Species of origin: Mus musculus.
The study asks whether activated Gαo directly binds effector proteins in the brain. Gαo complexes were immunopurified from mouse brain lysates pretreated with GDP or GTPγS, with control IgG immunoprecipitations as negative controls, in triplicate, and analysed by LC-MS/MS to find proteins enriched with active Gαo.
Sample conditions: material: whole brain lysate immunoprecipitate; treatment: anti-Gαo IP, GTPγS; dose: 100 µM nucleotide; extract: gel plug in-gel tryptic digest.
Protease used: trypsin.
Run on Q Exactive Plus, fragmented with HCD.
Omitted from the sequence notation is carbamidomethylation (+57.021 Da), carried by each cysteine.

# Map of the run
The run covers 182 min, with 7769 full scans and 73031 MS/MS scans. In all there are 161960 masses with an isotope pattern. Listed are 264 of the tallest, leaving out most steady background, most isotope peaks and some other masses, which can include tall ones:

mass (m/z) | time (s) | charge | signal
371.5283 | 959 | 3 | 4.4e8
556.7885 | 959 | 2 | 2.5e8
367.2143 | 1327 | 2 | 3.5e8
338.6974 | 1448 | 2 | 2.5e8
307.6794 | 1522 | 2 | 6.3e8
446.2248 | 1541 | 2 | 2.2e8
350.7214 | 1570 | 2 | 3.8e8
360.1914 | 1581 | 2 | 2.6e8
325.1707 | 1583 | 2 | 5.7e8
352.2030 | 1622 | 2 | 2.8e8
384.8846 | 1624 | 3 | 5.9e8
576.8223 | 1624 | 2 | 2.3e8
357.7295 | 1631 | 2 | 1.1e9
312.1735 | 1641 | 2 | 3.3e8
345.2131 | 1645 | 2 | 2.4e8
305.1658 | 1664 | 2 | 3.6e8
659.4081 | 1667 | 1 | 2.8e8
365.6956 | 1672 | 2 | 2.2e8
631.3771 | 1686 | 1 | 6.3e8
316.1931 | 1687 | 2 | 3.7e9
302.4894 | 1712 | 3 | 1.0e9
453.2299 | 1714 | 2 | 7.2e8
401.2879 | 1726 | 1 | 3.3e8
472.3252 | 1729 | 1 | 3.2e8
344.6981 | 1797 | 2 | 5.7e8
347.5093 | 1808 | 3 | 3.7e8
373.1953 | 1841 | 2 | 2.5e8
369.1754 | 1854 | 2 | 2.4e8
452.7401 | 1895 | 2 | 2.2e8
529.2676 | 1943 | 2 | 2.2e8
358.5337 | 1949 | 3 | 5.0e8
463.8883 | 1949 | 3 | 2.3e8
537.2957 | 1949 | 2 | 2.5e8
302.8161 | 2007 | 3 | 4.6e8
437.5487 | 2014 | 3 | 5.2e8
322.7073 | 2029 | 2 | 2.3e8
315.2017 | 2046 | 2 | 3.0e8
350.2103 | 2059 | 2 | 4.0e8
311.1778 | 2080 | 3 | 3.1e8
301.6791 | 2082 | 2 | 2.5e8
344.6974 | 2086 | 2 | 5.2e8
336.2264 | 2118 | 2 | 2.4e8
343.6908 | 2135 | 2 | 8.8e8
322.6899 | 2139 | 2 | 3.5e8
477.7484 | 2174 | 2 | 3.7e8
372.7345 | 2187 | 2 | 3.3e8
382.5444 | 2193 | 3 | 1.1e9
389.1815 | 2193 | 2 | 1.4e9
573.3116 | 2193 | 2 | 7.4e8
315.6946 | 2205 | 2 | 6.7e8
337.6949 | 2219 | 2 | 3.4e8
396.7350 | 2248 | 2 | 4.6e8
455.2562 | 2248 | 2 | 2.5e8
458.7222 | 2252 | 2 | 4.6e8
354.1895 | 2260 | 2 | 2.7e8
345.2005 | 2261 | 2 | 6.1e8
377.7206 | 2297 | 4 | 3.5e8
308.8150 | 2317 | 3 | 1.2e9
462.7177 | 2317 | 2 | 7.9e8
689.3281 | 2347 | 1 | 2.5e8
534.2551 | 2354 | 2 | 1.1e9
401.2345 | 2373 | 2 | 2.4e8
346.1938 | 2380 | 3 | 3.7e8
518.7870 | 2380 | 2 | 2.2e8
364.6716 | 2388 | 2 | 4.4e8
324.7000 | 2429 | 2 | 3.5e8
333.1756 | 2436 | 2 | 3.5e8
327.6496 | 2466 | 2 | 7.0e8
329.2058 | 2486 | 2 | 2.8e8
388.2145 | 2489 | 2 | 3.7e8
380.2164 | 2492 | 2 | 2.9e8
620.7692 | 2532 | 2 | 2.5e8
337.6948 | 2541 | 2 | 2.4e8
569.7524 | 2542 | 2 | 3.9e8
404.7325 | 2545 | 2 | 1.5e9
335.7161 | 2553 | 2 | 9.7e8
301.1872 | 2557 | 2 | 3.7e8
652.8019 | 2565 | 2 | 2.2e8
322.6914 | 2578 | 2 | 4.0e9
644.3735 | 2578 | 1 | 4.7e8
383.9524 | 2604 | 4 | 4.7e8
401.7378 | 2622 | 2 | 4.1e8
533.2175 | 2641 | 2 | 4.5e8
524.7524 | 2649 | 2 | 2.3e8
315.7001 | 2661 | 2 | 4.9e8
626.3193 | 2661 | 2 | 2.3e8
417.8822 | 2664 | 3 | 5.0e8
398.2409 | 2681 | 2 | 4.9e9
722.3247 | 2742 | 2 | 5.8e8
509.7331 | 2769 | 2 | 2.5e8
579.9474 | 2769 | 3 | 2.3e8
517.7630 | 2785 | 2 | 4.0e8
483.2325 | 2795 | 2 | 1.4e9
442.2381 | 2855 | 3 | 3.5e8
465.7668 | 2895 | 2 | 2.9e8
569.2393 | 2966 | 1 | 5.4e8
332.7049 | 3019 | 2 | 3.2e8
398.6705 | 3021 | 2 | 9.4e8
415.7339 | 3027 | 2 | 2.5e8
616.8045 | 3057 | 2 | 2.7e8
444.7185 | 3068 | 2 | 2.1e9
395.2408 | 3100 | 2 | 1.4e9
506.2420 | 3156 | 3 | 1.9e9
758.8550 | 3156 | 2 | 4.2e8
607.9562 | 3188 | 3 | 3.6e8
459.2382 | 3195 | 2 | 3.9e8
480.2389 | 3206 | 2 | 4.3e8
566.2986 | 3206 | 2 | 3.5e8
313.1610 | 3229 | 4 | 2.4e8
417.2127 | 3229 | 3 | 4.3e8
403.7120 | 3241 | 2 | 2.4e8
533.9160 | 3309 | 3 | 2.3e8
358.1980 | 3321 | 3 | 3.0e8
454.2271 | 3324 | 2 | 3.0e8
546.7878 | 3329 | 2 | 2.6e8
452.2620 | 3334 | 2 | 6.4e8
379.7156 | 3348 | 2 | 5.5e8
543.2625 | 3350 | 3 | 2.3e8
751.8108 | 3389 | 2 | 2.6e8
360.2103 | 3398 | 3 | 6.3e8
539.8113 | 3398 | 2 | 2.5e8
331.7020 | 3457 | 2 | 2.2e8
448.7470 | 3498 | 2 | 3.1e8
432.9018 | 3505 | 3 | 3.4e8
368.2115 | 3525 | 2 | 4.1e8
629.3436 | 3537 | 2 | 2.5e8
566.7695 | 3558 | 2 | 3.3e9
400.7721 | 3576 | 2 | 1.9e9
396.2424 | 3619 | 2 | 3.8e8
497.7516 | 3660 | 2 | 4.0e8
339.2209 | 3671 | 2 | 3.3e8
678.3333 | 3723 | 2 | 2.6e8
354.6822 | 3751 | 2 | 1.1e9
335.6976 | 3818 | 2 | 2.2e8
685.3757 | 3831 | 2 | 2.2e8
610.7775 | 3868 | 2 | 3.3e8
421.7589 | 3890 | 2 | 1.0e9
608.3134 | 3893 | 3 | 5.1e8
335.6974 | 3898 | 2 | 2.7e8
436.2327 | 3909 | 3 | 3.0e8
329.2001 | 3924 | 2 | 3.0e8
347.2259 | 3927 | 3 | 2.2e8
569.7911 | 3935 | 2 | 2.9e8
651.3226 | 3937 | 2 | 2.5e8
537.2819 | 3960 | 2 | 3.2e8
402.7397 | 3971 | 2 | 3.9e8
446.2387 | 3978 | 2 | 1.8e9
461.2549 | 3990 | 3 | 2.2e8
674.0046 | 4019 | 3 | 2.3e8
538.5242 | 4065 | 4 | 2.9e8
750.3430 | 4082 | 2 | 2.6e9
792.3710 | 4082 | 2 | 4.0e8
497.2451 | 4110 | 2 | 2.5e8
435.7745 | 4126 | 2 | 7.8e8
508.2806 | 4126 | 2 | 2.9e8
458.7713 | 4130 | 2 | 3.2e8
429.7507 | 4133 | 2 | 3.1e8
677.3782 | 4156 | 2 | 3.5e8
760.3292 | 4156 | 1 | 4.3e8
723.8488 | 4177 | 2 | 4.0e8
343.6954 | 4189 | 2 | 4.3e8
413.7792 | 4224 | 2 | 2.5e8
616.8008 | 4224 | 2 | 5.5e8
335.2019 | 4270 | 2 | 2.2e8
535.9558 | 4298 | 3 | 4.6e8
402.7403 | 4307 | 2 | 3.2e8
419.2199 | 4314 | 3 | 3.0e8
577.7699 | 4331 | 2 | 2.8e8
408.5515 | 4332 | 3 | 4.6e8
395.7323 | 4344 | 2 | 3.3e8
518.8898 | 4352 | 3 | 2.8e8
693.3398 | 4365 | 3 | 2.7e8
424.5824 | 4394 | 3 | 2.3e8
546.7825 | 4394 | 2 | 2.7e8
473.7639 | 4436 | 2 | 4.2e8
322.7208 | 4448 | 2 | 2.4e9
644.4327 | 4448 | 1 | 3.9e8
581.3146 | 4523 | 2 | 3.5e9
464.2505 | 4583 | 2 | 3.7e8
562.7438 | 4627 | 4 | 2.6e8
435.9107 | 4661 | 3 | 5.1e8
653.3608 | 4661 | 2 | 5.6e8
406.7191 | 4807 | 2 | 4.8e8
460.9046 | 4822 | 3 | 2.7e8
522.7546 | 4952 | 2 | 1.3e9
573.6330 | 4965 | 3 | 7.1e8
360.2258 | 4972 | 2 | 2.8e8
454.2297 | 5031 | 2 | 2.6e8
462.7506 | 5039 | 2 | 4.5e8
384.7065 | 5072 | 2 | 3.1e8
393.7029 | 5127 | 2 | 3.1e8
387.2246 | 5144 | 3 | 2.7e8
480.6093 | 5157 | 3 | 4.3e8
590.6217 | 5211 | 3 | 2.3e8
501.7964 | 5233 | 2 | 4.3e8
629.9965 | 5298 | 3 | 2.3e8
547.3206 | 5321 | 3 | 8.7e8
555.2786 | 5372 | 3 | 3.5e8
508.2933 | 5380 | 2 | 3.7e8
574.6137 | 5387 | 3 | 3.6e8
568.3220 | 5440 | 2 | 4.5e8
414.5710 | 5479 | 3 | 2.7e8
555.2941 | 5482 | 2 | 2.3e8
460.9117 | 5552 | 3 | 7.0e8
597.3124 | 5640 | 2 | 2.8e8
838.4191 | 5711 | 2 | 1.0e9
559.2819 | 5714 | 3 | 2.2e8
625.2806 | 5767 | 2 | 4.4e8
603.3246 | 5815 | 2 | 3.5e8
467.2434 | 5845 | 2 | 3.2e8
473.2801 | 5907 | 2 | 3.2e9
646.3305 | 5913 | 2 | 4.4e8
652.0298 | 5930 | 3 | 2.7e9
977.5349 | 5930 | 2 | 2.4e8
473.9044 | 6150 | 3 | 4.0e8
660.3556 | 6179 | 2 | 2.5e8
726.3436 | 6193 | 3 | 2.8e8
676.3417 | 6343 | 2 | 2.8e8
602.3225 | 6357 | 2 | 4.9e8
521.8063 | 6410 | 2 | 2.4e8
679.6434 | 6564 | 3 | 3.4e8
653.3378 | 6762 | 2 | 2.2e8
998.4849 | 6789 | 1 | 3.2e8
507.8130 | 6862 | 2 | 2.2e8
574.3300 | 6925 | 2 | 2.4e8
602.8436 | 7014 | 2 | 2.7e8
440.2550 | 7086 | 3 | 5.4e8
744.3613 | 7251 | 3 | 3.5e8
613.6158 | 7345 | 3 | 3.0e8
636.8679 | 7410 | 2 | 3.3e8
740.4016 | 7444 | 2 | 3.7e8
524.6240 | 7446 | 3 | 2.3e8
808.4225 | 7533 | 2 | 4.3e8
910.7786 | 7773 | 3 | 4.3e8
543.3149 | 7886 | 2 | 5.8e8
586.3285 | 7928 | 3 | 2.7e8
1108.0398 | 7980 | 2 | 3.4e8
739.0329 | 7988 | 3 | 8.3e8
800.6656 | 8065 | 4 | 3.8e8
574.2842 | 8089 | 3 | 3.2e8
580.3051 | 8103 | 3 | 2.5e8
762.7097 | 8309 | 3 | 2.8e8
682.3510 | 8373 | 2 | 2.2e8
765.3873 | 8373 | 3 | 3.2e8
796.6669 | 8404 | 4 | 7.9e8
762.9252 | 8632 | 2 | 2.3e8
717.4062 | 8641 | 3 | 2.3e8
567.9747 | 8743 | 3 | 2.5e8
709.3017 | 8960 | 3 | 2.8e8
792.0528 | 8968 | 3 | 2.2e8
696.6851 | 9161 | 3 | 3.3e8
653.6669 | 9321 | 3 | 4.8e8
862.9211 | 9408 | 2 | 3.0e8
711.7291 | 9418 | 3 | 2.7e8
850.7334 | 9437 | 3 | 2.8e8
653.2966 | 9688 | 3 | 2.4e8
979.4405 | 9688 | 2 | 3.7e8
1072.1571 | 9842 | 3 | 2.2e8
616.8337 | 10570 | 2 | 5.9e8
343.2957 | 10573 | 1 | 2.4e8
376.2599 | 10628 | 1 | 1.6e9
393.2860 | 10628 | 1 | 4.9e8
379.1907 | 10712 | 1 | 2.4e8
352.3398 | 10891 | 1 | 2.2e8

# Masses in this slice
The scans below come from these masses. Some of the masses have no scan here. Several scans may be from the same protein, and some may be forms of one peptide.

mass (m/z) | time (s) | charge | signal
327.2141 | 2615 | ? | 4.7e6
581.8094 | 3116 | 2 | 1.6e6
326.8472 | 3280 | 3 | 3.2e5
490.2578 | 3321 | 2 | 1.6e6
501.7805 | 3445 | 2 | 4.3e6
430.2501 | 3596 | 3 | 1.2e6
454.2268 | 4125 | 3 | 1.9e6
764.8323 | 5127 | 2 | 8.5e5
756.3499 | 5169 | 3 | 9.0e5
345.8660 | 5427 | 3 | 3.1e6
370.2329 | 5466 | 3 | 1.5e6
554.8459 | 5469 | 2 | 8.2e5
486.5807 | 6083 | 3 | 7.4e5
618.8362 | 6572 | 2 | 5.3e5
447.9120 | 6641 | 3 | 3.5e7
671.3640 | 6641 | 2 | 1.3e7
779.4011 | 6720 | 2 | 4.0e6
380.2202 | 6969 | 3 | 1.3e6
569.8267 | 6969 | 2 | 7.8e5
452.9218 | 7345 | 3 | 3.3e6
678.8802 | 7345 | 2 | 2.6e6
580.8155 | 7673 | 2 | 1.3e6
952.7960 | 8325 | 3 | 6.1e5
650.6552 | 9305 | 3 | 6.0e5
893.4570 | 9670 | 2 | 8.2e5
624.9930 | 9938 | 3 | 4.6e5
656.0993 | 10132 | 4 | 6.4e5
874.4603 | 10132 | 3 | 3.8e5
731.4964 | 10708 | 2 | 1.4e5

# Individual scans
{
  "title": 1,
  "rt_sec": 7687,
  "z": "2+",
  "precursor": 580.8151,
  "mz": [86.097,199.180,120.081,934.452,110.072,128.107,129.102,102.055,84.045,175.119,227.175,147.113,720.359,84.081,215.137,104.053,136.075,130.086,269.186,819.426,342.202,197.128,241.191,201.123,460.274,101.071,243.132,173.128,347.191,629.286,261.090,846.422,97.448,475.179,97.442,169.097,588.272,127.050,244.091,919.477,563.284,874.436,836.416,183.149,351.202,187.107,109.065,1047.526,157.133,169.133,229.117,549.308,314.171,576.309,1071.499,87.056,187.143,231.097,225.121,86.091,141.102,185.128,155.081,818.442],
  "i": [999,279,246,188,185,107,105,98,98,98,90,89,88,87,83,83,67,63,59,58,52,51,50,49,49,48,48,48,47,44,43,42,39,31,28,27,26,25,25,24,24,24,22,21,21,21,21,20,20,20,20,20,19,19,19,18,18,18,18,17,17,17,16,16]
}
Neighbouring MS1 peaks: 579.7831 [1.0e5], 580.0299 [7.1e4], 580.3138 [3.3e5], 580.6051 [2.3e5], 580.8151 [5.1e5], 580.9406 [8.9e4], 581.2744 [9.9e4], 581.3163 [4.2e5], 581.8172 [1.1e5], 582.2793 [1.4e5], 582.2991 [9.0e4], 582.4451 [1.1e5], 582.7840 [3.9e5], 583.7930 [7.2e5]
Ranked matches:
1. LLDVMELAEK [99%]
Protein: Dystonin (Dst, Q91ZU6)
Peak labels: 84.045 immonium E-H2O | 84.081 immonium K-NH3 | 86.097 immonium L/I | 102.055 immonium E | 104.053 immonium M | 129.102 y1-H2O | 130.086 y1-NH3 | 147.113 y1 | 157.133 internal LA-CO | 185.128 internal LA | 199.180 a2 | 201.123 internal LD-CO | 215.137 internal EL-CO | 225.121 internal EL-H2O | 227.175 b2 | 229.117 internal LD | 243.132 internal EL | 261.090 internal ME | 314.171 internal ELA | 342.202 b3 | 347.191 y3 | 460.274 y4 | 720.359 y6 | 819.426 y7 | 934.452 y8 | 1047.526 y9

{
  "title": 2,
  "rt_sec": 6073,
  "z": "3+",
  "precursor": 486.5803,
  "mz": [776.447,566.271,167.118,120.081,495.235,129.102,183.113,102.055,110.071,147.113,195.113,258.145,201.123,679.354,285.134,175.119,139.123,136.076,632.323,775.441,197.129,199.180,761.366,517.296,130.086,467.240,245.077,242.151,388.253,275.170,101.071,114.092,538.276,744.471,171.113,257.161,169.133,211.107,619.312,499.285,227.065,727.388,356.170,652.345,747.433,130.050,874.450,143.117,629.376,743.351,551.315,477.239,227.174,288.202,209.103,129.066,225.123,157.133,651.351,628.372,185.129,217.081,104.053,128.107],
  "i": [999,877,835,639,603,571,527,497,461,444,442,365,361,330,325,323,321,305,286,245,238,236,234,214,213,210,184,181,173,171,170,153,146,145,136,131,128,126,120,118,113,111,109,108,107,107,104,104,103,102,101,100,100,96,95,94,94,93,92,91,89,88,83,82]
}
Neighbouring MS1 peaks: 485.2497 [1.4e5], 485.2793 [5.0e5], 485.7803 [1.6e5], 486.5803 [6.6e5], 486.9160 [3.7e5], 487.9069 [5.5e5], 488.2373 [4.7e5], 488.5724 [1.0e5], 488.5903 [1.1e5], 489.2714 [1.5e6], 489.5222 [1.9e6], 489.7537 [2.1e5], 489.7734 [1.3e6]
Ranked matches:
1. EVFHALEDELQK [99%]
Protein: Dystonin (Dst, Q91ZU6)
Peak labels: 101.071 immonium Q | 102.055 a1 | 110.071 immonium H | 120.081 immonium F | 129.102 y1-H2O | 130.086 y1-NH3 | 147.113 y1 | 157.133 internal AL-CO | 185.129 internal AL | 201.123 a2 | 209.103 internal HA | 211.107 b2-H2O | 217.081 internal ED-CO | 227.065 internal ED-H2O | 242.151 internal LQ | 245.077 internal ED | 257.161 y2-H2O | 258.145 y2-NH3 | 275.170 y2 | 285.134 internal FH | 356.170 internal FHA | 388.253 y3 | 495.235 b4-H2O | 499.285 y4-H2O | 517.296 y4 | 566.271 b5-H2O | 632.323 y5 | 679.354 b6-H2O | 743.351 y6-H2O | 761.366 y6 | 874.450 y7

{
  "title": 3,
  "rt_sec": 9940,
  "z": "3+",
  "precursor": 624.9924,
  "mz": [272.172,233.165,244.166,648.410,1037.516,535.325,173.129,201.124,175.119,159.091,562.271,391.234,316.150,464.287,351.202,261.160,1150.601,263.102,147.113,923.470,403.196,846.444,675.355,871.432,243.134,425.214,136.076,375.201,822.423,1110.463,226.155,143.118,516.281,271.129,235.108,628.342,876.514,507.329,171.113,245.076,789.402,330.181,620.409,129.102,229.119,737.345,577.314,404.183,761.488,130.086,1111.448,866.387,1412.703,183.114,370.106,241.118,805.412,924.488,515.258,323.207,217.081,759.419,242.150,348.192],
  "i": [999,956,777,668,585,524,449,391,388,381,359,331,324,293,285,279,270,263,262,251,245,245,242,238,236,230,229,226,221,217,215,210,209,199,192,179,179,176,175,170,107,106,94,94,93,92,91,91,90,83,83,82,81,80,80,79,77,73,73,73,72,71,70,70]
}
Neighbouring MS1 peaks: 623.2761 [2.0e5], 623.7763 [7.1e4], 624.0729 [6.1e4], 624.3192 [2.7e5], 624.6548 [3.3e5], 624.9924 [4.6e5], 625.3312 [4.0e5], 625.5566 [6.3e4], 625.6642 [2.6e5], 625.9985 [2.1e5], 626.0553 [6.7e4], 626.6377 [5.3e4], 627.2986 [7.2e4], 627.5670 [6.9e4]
Ranked matches:
1. FLSIDFLNTFLHSYR [99%]
Protein: Ras-specific guanine nucleotide-releasing factor 1 (Rasgrf1, P27671)
Peak labels: 136.076 immonium Y | 175.119 y1 | 233.165 a2 | 261.160 b2 | 316.150 internal SID | 330.181 b3-H2O | 348.192 b3 | 375.201 internal FLN | 403.196 y6-NH3++ | 425.214 y3 | 562.271 y4 | 675.355 y5 | 822.423 y6 | 923.470 y7 | 1037.516 y8 | 1150.601 y9 | 1412.703 y11

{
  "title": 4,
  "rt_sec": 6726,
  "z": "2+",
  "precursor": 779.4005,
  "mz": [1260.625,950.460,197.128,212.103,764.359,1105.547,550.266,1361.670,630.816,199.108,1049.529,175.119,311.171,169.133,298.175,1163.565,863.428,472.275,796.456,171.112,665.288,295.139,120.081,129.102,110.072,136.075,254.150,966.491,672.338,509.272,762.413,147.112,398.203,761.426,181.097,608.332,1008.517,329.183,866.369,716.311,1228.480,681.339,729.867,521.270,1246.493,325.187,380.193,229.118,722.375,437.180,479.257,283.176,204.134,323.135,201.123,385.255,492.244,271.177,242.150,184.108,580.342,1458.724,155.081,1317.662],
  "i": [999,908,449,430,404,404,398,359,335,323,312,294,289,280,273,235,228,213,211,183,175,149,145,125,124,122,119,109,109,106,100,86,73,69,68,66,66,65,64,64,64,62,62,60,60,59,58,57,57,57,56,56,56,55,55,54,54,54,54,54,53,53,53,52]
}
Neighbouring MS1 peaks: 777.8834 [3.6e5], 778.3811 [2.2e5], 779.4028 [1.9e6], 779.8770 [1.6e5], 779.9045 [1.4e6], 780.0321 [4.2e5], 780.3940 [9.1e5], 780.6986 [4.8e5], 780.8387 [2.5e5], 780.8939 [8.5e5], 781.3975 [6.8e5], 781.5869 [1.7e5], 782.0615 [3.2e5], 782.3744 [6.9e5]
Ranked matches: no reliable match

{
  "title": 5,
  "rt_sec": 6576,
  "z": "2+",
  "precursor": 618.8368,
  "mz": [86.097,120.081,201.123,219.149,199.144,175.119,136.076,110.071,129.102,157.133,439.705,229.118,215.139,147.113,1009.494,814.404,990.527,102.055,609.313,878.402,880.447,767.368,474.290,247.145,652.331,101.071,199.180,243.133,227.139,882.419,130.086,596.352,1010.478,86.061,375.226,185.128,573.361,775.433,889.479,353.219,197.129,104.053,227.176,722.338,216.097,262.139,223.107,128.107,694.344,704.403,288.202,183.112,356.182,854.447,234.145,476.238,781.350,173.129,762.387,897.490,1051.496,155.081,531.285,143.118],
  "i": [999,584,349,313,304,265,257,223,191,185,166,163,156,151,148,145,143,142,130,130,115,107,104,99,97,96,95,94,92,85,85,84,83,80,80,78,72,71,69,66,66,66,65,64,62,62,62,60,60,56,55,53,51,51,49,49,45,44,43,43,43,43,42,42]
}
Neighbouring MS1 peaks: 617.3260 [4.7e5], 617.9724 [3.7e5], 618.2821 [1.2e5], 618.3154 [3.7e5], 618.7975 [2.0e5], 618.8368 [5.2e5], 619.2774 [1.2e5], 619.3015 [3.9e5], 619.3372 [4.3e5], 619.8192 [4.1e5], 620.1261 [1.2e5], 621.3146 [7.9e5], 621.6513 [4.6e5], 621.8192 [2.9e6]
Ranked matches:
1. VFTNAMVVLDK [99%]
Protein: Ras-specific guanine nucleotide-releasing factor 1 (Rasgrf1, P27671)
Peak labels: 86.097 immonium L/I | 104.053 immonium M | 120.081 immonium F | 129.102 y1-H2O | 130.086 y1-NH3 | 147.113 y1 | 219.149 a2 | 247.145 b2 | 262.139 y2 | 375.226 y3 | 474.290 y4 | 573.361 y5 | 704.403 y6 | 775.433 y7 | 889.479 y8 | 990.527 y9

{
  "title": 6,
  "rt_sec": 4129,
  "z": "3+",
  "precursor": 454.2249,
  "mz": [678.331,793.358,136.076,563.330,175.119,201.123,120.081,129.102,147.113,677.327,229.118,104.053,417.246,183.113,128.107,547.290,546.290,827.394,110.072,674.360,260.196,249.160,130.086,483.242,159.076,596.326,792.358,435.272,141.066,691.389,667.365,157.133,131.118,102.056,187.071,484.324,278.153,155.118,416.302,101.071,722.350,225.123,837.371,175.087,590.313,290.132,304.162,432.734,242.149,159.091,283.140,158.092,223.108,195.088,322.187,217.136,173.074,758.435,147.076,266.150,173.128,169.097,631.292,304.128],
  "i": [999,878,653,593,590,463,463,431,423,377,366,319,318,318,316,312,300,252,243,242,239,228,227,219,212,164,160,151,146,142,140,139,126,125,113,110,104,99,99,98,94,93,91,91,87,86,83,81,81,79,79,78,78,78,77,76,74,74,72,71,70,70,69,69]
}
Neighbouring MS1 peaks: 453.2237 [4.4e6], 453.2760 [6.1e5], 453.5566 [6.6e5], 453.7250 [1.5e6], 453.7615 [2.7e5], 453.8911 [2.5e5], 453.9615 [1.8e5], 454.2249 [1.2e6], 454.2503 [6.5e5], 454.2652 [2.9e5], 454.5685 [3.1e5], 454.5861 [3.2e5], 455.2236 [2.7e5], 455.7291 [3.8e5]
Ranked matches:
1. (+26)-NVPRSSM(ox)DKER [30%]
2. (+26)-NVP(ox)RSSMDKER [5%]
Protein: Zinc finger protein 804B (Zfp804b, A0A0G2JGH6), if the peptide is right
Peak labels for the first candidate: 102.056 immonium E | 104.053 immonium M | 141.066 b1 | 158.092 y1-NH3 | 175.119 y1 | 223.108 b2-NH3 | 304.162 y2

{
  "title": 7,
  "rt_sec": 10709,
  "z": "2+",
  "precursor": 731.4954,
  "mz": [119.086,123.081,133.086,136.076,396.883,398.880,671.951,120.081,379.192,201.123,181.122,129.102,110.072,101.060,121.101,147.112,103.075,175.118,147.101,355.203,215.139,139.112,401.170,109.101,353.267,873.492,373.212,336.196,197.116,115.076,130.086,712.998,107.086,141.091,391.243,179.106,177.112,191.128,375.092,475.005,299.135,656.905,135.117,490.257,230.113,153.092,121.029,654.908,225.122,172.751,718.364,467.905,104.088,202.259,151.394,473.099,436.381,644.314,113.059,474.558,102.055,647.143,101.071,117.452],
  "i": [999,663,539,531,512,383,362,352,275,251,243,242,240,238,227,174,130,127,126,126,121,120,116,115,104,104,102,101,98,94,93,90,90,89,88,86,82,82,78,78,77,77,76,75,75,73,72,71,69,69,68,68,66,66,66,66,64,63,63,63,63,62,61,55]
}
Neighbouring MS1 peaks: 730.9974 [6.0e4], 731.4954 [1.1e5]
Ranked matches: none found

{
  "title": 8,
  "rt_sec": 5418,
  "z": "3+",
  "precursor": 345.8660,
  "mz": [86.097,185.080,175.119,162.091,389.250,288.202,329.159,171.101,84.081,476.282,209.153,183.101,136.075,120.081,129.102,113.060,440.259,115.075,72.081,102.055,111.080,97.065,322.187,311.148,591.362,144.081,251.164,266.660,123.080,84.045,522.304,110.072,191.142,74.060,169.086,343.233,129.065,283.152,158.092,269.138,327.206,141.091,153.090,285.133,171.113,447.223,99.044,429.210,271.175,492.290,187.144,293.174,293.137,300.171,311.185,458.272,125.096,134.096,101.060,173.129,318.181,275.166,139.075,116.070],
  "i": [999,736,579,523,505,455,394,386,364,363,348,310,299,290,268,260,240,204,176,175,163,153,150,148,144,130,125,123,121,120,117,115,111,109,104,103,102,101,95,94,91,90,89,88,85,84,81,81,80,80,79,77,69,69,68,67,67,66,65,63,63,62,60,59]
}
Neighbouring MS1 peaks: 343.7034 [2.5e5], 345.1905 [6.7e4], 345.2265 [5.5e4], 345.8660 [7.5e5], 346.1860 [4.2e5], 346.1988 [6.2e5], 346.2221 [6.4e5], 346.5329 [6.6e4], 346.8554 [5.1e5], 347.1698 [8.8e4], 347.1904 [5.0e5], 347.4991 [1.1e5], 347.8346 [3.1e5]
Ranked matches: unidentified

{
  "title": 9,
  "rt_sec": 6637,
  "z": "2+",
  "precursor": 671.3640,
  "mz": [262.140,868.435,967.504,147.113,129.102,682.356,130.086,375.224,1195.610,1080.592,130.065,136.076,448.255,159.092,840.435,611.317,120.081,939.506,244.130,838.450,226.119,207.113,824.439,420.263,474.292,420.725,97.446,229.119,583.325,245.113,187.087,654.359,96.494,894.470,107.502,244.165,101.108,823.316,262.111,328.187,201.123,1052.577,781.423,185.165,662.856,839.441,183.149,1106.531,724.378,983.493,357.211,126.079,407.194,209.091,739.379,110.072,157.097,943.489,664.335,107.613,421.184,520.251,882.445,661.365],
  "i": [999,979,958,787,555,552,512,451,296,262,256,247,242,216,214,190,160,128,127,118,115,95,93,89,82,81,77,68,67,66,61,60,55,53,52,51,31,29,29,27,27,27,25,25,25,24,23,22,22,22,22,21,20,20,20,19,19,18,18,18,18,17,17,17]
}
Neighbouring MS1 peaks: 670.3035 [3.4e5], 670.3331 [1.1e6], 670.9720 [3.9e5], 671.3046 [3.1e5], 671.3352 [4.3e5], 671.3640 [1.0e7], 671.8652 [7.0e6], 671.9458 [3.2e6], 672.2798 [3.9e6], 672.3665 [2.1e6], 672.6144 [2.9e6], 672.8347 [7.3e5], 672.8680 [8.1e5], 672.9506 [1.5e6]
Ranked matches:
1. GSFK(me2)YAWVLDK [85%]
Protein: Elongation factor 1-alpha 1 (Eef1a1, P10126) (or a close relative)
Peak labels: 101.108 immonium K | 120.081 immonium F | 129.102 y1-H2O | 130.086 y1-NH3 | 136.076 immonium Y | 147.113 y1 | 159.092 immonium W | 201.123 internal LD-CO | 229.119 internal LD | 244.130 y2-H2O | 245.113 y2-NH3 | 262.140 y2 | 328.187 internal VLD | 357.211 y3-H2O | 375.224 y3 | 420.263 a4 | 421.184 internal YAW | 448.255 b4 | 474.292 y4 | 583.325 a5 | 611.317 b5 | 654.359 a6 | 662.856 parent-NH3++ | 682.356 b6 | 840.435 a7 | 868.435 b7 | 894.470 y7 | 939.506 a8 | 967.504 b8 | 1080.592 b9 | 1195.610 b10

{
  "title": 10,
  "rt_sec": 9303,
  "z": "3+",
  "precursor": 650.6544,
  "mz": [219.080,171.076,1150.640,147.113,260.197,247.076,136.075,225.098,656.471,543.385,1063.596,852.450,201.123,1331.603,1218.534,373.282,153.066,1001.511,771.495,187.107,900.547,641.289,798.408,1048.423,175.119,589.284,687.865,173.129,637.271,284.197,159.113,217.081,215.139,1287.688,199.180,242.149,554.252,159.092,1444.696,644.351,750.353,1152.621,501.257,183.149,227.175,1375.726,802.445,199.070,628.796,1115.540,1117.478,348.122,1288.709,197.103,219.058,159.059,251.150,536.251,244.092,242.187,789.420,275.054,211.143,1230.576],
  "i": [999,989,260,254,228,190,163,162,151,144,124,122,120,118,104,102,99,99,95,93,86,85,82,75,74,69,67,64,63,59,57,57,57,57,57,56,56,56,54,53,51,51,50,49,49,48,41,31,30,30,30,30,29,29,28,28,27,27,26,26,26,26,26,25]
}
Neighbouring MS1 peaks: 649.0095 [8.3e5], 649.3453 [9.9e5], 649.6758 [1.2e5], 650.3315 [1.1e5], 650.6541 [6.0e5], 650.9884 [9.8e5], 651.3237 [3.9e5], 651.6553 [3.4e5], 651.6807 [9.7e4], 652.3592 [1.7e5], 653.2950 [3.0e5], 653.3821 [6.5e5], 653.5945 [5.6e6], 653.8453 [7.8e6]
Ranked matches:
1. DMTDISHSYEDLGLLLK [99%]
Protein: Dystonin (Dst, Q91ZU6)
Peak labels: 136.075 immonium Y | 147.113 y1 | 173.129 internal IS-CO | 197.103 internal SH-CO | 199.070 internal TD-H2O | 199.180 internal LL-CO | 201.123 internal IS | 217.081 internal TD | 219.080 a2 | 225.098 internal SH | 227.175 internal LL | 242.187 y2-H2O | 247.076 b2 | 260.197 y2 | 284.197 internal LGL | 348.122 b3 | 373.282 y3 | 543.385 y5 | 644.351 y11++ | 656.471 y6 | 687.865 y12++ | 771.495 y7 | 852.450 y15++ | 900.547 y8 | 1063.596 y9 | 1150.640 y10 | 1287.688 y11

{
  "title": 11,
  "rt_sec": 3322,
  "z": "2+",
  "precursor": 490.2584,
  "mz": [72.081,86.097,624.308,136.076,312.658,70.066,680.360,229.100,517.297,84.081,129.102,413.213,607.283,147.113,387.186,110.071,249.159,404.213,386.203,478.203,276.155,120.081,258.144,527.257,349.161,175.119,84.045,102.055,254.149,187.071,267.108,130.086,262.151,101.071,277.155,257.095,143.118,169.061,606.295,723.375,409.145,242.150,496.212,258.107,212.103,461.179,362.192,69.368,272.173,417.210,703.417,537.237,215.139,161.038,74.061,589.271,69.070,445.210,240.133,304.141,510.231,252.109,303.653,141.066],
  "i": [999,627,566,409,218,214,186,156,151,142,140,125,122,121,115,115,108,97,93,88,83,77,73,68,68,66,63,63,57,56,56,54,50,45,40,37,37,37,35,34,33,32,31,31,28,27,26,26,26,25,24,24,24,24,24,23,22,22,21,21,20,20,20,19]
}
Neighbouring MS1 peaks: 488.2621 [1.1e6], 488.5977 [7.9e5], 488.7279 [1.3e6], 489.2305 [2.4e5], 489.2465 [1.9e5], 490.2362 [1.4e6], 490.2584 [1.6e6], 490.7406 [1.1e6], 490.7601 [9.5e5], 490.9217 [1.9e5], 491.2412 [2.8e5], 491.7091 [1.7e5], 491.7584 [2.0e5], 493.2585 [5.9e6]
Ranked matches:
1. EGIYIQEK [99%]
Protein: Dystonin (Dst, Q91ZU6)
Peak labels: 84.045 immonium E-H2O | 84.081 immonium K-NH3 | 86.097 immonium L/I | 101.071 immonium Q | 102.055 a1 | 129.102 y1-H2O | 130.086 y1-NH3 | 136.076 immonium Y | 147.113 y1 | 169.061 b2-H2O | 187.071 b2 | 258.144 y2-H2O | 276.155 y2 | 386.203 y3-H2O | 387.186 y3-NH3 | 404.213 y3 | 445.210 b4-H2O | 517.297 y4 | 680.360 y5

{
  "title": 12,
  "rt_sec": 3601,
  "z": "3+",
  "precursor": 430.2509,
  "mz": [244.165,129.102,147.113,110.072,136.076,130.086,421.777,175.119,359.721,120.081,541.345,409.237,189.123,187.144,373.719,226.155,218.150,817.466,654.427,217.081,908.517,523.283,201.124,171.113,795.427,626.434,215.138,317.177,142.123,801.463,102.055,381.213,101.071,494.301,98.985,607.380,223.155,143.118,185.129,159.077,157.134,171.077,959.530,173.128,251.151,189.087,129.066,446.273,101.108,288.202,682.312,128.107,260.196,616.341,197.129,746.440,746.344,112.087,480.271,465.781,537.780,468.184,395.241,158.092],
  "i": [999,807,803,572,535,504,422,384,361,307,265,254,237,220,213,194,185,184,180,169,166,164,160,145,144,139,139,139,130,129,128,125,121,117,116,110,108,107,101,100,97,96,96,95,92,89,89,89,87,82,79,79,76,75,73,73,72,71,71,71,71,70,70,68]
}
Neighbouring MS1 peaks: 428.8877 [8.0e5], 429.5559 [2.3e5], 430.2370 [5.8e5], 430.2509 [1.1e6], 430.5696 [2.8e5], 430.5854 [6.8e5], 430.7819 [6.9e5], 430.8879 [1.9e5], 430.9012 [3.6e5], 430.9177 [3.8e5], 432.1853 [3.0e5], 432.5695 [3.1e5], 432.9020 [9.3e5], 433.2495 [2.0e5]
Ranked matches:
1. HLREPIALDPK [99%]
Protein: Dystonin (Dst, Q91ZU6)
Peak labels: 101.108 immonium K | 102.055 immonium E | 110.072 immonium H | 112.087 immonium R-NH3 | 129.102 y1-H2O | 130.086 y1-NH3 | 147.113 y1 | 223.155 a2 | 226.155 y2-H2O | 244.165 y2 | 251.151 b2 | 317.177 b5++ | 373.719 b6++ | 409.237 b7++ | 465.781 b8++ | 817.466 b7

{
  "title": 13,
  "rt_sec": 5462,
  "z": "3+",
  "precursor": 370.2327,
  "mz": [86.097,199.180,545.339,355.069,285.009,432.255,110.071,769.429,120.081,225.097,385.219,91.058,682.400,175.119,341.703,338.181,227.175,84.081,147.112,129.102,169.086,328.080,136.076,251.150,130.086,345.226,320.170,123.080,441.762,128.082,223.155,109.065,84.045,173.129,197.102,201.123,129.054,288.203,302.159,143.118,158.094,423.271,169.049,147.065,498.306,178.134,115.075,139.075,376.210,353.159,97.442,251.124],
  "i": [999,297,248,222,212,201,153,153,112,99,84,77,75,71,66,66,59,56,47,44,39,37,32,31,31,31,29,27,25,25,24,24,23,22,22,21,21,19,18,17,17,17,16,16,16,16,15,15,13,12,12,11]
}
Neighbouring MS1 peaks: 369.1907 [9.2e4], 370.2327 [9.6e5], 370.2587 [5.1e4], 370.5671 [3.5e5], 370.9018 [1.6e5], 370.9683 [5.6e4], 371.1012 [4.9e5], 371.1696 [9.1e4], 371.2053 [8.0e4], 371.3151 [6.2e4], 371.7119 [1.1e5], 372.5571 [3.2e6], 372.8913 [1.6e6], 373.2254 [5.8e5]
Ranked matches:
1. LLISHLSGIR [99%]
Protein: Serine beta-lactamase-like protein LACTB, mitochondrial (Lactb, Q9EP89)
Peak labels: 86.097 immonium L/I | 110.071 immonium H | 158.094 y1-NH3 | 173.129 internal IS-CO | 175.119 y1 | 197.102 internal SH-CO | 199.180 a2 | 201.123 internal IS | 223.155 internal HL-CO | 225.097 internal SH | 227.175 b2 | 251.150 internal HL | 288.203 y2 | 320.170 internal ISH-H2O | 338.181 internal ISH | 341.703 y6++ | 345.226 y3 | 376.210 y7-H2O++ | 385.219 y7++ | 432.255 y4 | 441.762 y8++ | 498.306 y9++ | 545.339 y5 | 682.400 y6 | 769.429 y7

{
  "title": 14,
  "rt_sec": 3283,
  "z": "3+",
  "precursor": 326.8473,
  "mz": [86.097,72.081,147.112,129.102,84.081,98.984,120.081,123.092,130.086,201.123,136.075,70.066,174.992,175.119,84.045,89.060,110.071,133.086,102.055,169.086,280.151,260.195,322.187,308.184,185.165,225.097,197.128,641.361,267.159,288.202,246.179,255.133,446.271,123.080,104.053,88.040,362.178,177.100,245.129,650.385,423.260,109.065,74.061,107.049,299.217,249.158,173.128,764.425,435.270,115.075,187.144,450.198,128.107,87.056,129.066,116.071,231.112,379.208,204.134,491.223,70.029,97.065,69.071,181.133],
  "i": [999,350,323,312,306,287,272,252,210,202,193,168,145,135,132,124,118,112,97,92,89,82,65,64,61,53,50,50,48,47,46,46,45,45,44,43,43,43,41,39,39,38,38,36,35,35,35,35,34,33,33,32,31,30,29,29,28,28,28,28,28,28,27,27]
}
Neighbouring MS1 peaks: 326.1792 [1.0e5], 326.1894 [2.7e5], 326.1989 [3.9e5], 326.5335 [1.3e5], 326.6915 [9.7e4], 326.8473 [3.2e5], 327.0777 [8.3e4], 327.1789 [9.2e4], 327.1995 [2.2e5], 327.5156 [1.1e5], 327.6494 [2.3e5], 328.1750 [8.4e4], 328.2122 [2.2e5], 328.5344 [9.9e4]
Ranked matches: not identified

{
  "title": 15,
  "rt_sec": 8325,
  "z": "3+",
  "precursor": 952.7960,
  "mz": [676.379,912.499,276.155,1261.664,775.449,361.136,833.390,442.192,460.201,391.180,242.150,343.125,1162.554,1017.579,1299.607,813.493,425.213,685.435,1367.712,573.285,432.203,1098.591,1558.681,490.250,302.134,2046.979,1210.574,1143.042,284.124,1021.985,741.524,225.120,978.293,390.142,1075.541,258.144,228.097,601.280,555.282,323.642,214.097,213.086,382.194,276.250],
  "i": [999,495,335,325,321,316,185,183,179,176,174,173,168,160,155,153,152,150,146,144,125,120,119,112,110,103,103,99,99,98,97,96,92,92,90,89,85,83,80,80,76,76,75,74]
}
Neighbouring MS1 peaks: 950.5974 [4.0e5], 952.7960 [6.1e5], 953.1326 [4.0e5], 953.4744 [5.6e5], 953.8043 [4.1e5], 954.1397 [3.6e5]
Ranked matches:
1. GTSDVLLQAETLAEEHSELSQQVDEK [90%]
Protein: Dystonin (Dst, Q91ZU6)
Peak labels: 228.097 b3-H2O | 258.144 y2-H2O | 276.155 y2 | 284.124 internal SDV-H2O | 302.134 internal SDV | 343.125 b4-H2O | 361.136 b4 | 391.180 y3 | 442.192 b5-H2O | 460.201 b5 | 490.250 y4 | 555.282 b6-H2O | 573.285 b6 | 601.280 y5-NH3 | 833.390 y7 | 1021.985 y18++ | 1075.541 y9 | 1162.554 y10 | 1299.607 y11

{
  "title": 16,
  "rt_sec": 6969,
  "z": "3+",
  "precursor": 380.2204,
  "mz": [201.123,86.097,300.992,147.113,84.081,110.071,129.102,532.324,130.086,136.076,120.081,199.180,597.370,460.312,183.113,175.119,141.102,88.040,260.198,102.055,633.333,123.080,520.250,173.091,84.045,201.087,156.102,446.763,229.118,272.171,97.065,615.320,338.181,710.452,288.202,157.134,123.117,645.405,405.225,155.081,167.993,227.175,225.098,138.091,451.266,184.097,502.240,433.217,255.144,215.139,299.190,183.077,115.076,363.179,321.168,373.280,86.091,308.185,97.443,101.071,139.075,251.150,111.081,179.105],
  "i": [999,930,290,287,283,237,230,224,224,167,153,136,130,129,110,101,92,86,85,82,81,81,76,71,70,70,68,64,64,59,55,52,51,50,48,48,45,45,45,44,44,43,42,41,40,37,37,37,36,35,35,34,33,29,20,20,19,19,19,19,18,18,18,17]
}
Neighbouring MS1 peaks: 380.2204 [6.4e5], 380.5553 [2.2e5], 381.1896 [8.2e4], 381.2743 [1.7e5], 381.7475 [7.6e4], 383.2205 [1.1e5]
Ranked matches:
1. DLEALHSLLK [99%]
Protein: Dystonin (Dst, Q91ZU6)
Peak labels: 84.045 immonium E-H2O | 84.081 immonium K-NH3 | 86.097 immonium L/I | 88.040 a1 | 102.055 immonium E | 110.071 immonium H | 129.102 y1-H2O | 130.086 y1-NH3 | 147.113 y1 | 173.091 internal EA-CO | 183.077 internal EA-H2O | 199.180 internal LL-CO | 201.087 internal EA | 201.123 a2 | 225.098 internal HS | 227.175 internal LL | 229.118 b2 | 251.150 internal LH | 260.198 y2 | 299.190 y5++ | 338.181 internal LHS | 373.280 y3 | 446.763 y8-H2O++ | 451.266 internal LHSL | 460.312 y4 | 597.370 y5 | 710.452 y6

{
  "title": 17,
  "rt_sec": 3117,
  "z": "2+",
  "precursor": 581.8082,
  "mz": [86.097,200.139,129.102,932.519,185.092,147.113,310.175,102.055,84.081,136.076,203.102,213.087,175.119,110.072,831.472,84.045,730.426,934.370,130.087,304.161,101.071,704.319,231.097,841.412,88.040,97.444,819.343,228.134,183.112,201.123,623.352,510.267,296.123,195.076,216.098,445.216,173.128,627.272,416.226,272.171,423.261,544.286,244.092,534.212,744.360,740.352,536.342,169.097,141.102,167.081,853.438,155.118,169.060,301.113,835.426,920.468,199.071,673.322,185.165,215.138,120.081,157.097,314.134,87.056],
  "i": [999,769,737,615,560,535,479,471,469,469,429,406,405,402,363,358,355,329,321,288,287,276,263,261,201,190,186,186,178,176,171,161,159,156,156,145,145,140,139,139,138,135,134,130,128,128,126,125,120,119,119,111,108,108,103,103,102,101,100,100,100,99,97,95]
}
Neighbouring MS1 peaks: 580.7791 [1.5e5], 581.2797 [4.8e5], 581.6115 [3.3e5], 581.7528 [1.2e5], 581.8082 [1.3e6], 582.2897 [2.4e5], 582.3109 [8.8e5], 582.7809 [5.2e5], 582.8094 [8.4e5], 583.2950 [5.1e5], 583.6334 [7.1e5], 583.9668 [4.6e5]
Ranked matches:
1. (ac)-STTTGHLIYK [85%]
Protein: Elongation factor 1-alpha 1 (Eef1a1, P10126) (or a close relative)
Peak labels: 84.081 immonium K-NH3 | 86.097 immonium L/I | 102.055 a1 | 110.072 immonium H | 129.102 y1-H2O | 130.087 y1-NH3 | 136.076 immonium Y | 147.113 y1 | 203.102 a2 | 213.087 b2-H2O | 231.097 b2 | 310.175 y2 | 423.261 y3 | 536.342 y4 | 627.272 b6 | 730.426 y6 | 740.352 b7 | 831.472 y7 | 835.426 b8-H2O | 853.438 b8 | 932.519 y8

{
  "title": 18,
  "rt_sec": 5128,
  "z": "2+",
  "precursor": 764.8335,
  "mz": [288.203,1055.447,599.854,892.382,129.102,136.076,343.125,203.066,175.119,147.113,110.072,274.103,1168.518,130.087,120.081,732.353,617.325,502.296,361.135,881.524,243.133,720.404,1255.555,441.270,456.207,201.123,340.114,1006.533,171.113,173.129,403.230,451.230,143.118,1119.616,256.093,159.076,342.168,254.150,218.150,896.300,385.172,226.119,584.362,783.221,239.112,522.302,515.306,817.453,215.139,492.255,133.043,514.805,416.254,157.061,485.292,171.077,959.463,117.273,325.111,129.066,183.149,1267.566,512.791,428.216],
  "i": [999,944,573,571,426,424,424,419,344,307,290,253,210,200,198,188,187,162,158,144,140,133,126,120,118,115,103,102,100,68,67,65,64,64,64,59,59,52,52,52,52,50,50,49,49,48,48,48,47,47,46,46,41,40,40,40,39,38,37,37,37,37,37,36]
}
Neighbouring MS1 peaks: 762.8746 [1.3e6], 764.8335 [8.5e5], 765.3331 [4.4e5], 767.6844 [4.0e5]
Ranked matches:
1. SDASLYCDDVDIR [99%]
Protein: Ras-specific guanine nucleotide-releasing factor 1 (Rasgrf1, P27671)
Peak labels: 133.043 immonium C(cam) | 136.076 immonium Y | 159.076 internal AS | 173.129 internal SL-CO | 175.119 y1 | 201.123 internal SL | 203.066 b2 | 256.093 b3-H2O | 274.103 b3 | 288.203 y2 | 343.125 b4-H2O | 361.135 b4 | 403.230 y3 | 456.207 b5-H2O | 502.296 y4 | 617.325 y5 | 732.353 y6 | 892.382 y7 | 1055.447 y8 | 1168.518 y9 | 1255.555 y10

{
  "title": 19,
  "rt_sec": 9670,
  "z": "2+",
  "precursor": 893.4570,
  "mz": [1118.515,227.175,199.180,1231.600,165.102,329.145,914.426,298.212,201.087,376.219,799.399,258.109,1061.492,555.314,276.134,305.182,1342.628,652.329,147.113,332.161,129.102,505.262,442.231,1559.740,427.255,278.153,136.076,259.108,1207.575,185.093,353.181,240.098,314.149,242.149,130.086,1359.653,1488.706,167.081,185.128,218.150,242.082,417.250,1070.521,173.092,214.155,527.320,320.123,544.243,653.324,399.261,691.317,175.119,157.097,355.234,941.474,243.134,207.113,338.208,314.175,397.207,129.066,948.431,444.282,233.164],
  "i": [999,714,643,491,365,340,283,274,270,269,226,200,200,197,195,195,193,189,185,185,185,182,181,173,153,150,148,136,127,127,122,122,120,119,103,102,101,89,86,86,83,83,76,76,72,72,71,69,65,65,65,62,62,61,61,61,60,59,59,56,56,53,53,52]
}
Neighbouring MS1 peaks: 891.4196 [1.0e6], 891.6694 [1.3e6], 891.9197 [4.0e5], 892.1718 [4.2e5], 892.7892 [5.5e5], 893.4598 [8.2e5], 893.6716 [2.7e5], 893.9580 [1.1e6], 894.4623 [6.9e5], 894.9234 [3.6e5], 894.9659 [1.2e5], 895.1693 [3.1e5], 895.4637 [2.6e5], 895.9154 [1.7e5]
Ranked matches:
1. LLAEQLGFDFFEASAK [99%]
Protein: Ras-related protein Rab-3B (Rab3b, Q9CZT8)
Peak labels: 129.102 y1-H2O | 130.086 y1-NH3 | 147.113 y1 | 173.092 internal AE-CO | 185.128 internal LA | 199.180 a2 | 201.087 internal AE | 214.155 internal QL-CO | 218.150 y2 | 227.175 b2 | 240.098 internal EQ-H2O | 242.149 internal QL | 258.109 internal EQ | 298.212 b3 | 305.182 y3 | 320.123 internal GFD | 329.145 internal AEQ | 376.219 y4 | 399.261 a4 | 427.255 b4 | 442.231 internal LAEQ | 505.262 y5 | 527.320 a5 | 555.314 b5 | 652.329 y6 | 799.399 y7 | 914.426 y8 | 1061.492 y9 | 1118.515 y10 | 1231.600 y11 | 1342.628 y12-NH3 | 1359.653 y12 | 1488.706 y13 | 1559.740 y14

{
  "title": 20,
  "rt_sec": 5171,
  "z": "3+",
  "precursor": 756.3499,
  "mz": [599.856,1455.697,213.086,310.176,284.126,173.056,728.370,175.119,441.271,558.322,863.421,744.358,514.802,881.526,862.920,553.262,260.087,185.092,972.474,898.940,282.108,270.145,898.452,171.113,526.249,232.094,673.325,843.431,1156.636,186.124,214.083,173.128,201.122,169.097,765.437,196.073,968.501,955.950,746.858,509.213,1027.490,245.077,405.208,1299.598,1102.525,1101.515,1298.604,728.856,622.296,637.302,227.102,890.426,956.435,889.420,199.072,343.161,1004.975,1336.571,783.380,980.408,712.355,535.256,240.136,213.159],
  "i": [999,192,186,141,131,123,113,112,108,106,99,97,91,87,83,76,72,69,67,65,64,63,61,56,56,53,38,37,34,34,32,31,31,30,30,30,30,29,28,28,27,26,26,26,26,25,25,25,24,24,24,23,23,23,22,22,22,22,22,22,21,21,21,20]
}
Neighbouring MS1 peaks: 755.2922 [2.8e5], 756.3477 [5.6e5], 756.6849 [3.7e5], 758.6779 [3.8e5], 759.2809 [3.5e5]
Ranked matches:
1. DGSPDAPATPEKEEVAFSEYK [99%]
Protein: Microtubule-associated protein 2 (Map2, P20357)
Peak labels: 173.056 b2 | 232.094 a3 | 240.136 internal APA | 260.087 b3 | 270.145 internal PAT | 284.126 internal PDA | 310.176 y2 | 526.249 y4 | 553.262 internal PDAPAT | 673.325 y5 | 712.355 internal PEKEEV | 744.358 y6 | 843.431 y7 | 862.920 y15++ | 863.421 y15++ iso1 | 889.420 y16-H2O++ | 898.452 y16++ | 955.950 y17++ | 972.474 y8 | 1101.515 y9 | 1102.525 y9 iso1 | 1455.697 y12

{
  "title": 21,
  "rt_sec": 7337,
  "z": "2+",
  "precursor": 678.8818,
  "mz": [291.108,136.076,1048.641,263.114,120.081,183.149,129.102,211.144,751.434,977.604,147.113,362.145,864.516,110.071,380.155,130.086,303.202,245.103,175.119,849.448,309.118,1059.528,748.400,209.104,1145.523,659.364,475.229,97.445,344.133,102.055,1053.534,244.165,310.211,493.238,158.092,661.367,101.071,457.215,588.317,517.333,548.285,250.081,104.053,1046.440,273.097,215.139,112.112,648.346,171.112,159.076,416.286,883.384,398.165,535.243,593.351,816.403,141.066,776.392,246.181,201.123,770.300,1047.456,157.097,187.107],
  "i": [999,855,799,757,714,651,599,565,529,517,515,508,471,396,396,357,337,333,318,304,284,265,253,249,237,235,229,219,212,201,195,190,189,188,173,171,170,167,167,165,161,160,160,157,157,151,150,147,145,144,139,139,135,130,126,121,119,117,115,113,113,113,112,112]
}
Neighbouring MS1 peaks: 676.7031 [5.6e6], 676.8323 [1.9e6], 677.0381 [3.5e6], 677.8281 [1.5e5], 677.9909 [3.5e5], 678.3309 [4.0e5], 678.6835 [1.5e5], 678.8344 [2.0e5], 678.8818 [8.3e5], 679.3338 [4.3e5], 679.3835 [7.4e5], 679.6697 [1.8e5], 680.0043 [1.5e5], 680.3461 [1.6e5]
Ranked matches:
1. (ac)-EHALLAYTLGVK [85%]
Protein: Elongation factor 1-alpha 1 (Eef1a1, P10126) (or a close relative)
Peak labels: 102.055 immonium E | 110.071 immonium H | 129.102 y1-H2O | 130.086 y1-NH3 | 136.076 immonium Y | 147.113 y1 | 157.097 internal GV | 171.112 internal LG | 209.104 internal HA | 215.139 internal TL | 246.181 y2 | 291.108 b2-H2O | 303.202 y3 | 309.118 b2 | 362.145 b3-H2O | 380.155 b3 | 416.286 y4 | 475.229 b4-H2O | 493.238 b4 | 517.333 y5 | 588.317 b5-H2O | 593.351 y11++ | 751.434 y7 | 864.516 y8 | 977.604 y9 | 1048.641 y10

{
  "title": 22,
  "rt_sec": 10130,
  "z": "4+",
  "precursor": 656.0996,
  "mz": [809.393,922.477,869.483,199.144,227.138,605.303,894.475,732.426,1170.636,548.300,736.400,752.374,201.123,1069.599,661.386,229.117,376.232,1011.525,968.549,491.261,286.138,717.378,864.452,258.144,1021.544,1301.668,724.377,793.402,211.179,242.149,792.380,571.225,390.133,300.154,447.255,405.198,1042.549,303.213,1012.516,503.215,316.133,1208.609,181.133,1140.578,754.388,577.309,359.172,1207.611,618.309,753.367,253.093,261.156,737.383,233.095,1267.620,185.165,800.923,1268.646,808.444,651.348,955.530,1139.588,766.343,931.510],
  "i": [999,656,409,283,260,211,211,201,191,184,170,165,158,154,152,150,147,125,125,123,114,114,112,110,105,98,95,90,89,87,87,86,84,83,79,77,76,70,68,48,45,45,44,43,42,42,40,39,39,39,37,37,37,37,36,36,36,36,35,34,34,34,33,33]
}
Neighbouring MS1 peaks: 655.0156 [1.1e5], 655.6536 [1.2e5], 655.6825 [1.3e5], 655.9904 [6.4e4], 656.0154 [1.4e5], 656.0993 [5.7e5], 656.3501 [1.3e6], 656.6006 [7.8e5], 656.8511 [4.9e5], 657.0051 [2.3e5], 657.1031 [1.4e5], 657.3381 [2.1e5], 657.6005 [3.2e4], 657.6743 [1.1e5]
Ranked matches:
1. (+26)-VIHDNFGIVEGLMTTVHAITATQK [90%]
Protein: Glyceraldehyde-3-phosphate dehydrogenase (Gapdh, P16858)
Peak labels: 201.123 internal TV | 211.179 a2 | 229.117 internal VE | 233.095 internal MT | 253.093 internal HD | 258.144 y2-NH3 | 286.138 internal VEG | 300.154 internal EGL | 376.232 b3 | 405.198 b7++ | 447.255 y4 | 491.261 b4 | 548.300 y5 | 577.309 y11-NH3++ | 605.303 b5 | 651.348 y12++ | 661.386 y6 | 724.377 a6 | 732.426 y7 | 736.400 y14++ | 752.374 b6 | 800.923 y15++ | 809.393 b7 | 869.483 y8 | 922.477 b8 | 968.549 y9 | 1021.544 b9 | 1069.599 y10 | 1170.636 y11 | 1207.611 b11 | 1208.609 b11 iso1

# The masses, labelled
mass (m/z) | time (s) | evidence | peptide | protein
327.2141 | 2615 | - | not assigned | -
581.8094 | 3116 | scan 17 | (ac)-STTTGHLIYK | Eef1a1 (or a close relative)
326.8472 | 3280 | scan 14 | not assigned | -
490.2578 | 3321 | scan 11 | EGIYIQEK | Dst
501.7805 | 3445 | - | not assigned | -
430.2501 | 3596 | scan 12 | HLREPIALDPK | Dst
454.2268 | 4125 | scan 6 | (+26)-NVPRSSM(ox)DKER (only a guess) | Zfp804b, if the peptide is right
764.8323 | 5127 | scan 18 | SDASLYCDDVDIR | Rasgrf1
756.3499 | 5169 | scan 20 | DGSPDAPATPEKEEVAFSEYK | Map2
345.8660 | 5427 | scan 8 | not assigned | -
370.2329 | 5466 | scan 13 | LLISHLSGIR | Lactb
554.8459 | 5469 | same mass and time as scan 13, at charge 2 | LLISHLSGIR | Lactb
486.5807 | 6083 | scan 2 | EVFHALEDELQK | Dst
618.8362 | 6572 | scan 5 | VFTNAMVVLDK | Rasgrf1
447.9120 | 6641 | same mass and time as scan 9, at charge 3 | GSFK(me2)YAWVLDK | Eef1a1 (or a close relative)
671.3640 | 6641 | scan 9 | GSFK(me2)YAWVLDK | Eef1a1 (or a close relative)
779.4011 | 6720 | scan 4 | not assigned | -
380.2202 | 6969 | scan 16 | DLEALHSLLK | Dst
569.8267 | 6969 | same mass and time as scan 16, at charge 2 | DLEALHSLLK | Dst
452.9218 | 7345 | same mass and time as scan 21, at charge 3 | (ac)-EHALLAYTLGVK | Eef1a1 (or a close relative)
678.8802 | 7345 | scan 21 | (ac)-EHALLAYTLGVK | Eef1a1 (or a close relative)
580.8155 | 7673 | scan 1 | LLDVMELAEK | Dst
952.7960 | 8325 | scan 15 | GTSDVLLQAETLAEEHSELSQQVDEK | Dst
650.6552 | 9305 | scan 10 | DMTDISHSYEDLGLLLK | Dst
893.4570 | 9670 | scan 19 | LLAEQLGFDFFEASAK | Rab3b
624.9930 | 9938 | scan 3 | FLSIDFLNTFLHSYR | Rasgrf1
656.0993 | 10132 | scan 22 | (+26)-VIHDNFGIVEGLMTTVHAITATQK | Gapdh
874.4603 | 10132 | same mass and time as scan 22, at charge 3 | (+26)-VIHDNFGIVEGLMTTVHAITATQK | Gapdh
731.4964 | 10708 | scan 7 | not assigned | -

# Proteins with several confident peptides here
- Scans 1, 2, 10, 11, 12, 15 and 16: 7 peptides of Dystonin (Dst, Q91ZU6). These scans cover residues 1226-1237, 4001-4011, 4250-4259, 4417-4433, 5068-5093, 5833-5840 and 5975-5984 of its 7393 residues.
- Scans 3, 5 and 18: 3 peptides of Ras-specific guanine nucleotide-releasing factor 1 (Rasgrf1, P27671). These scans cover residues 614-626 and 656-681 of its 1262 residues.
- Scans 9, 17 and 21: 3 peptides of Elongation factor 1-alpha 1 (Eef1a1, P10126). These scans cover residues 21-30, 52-62 and 135-146 of its 462 residues. Each could also come from a close relative.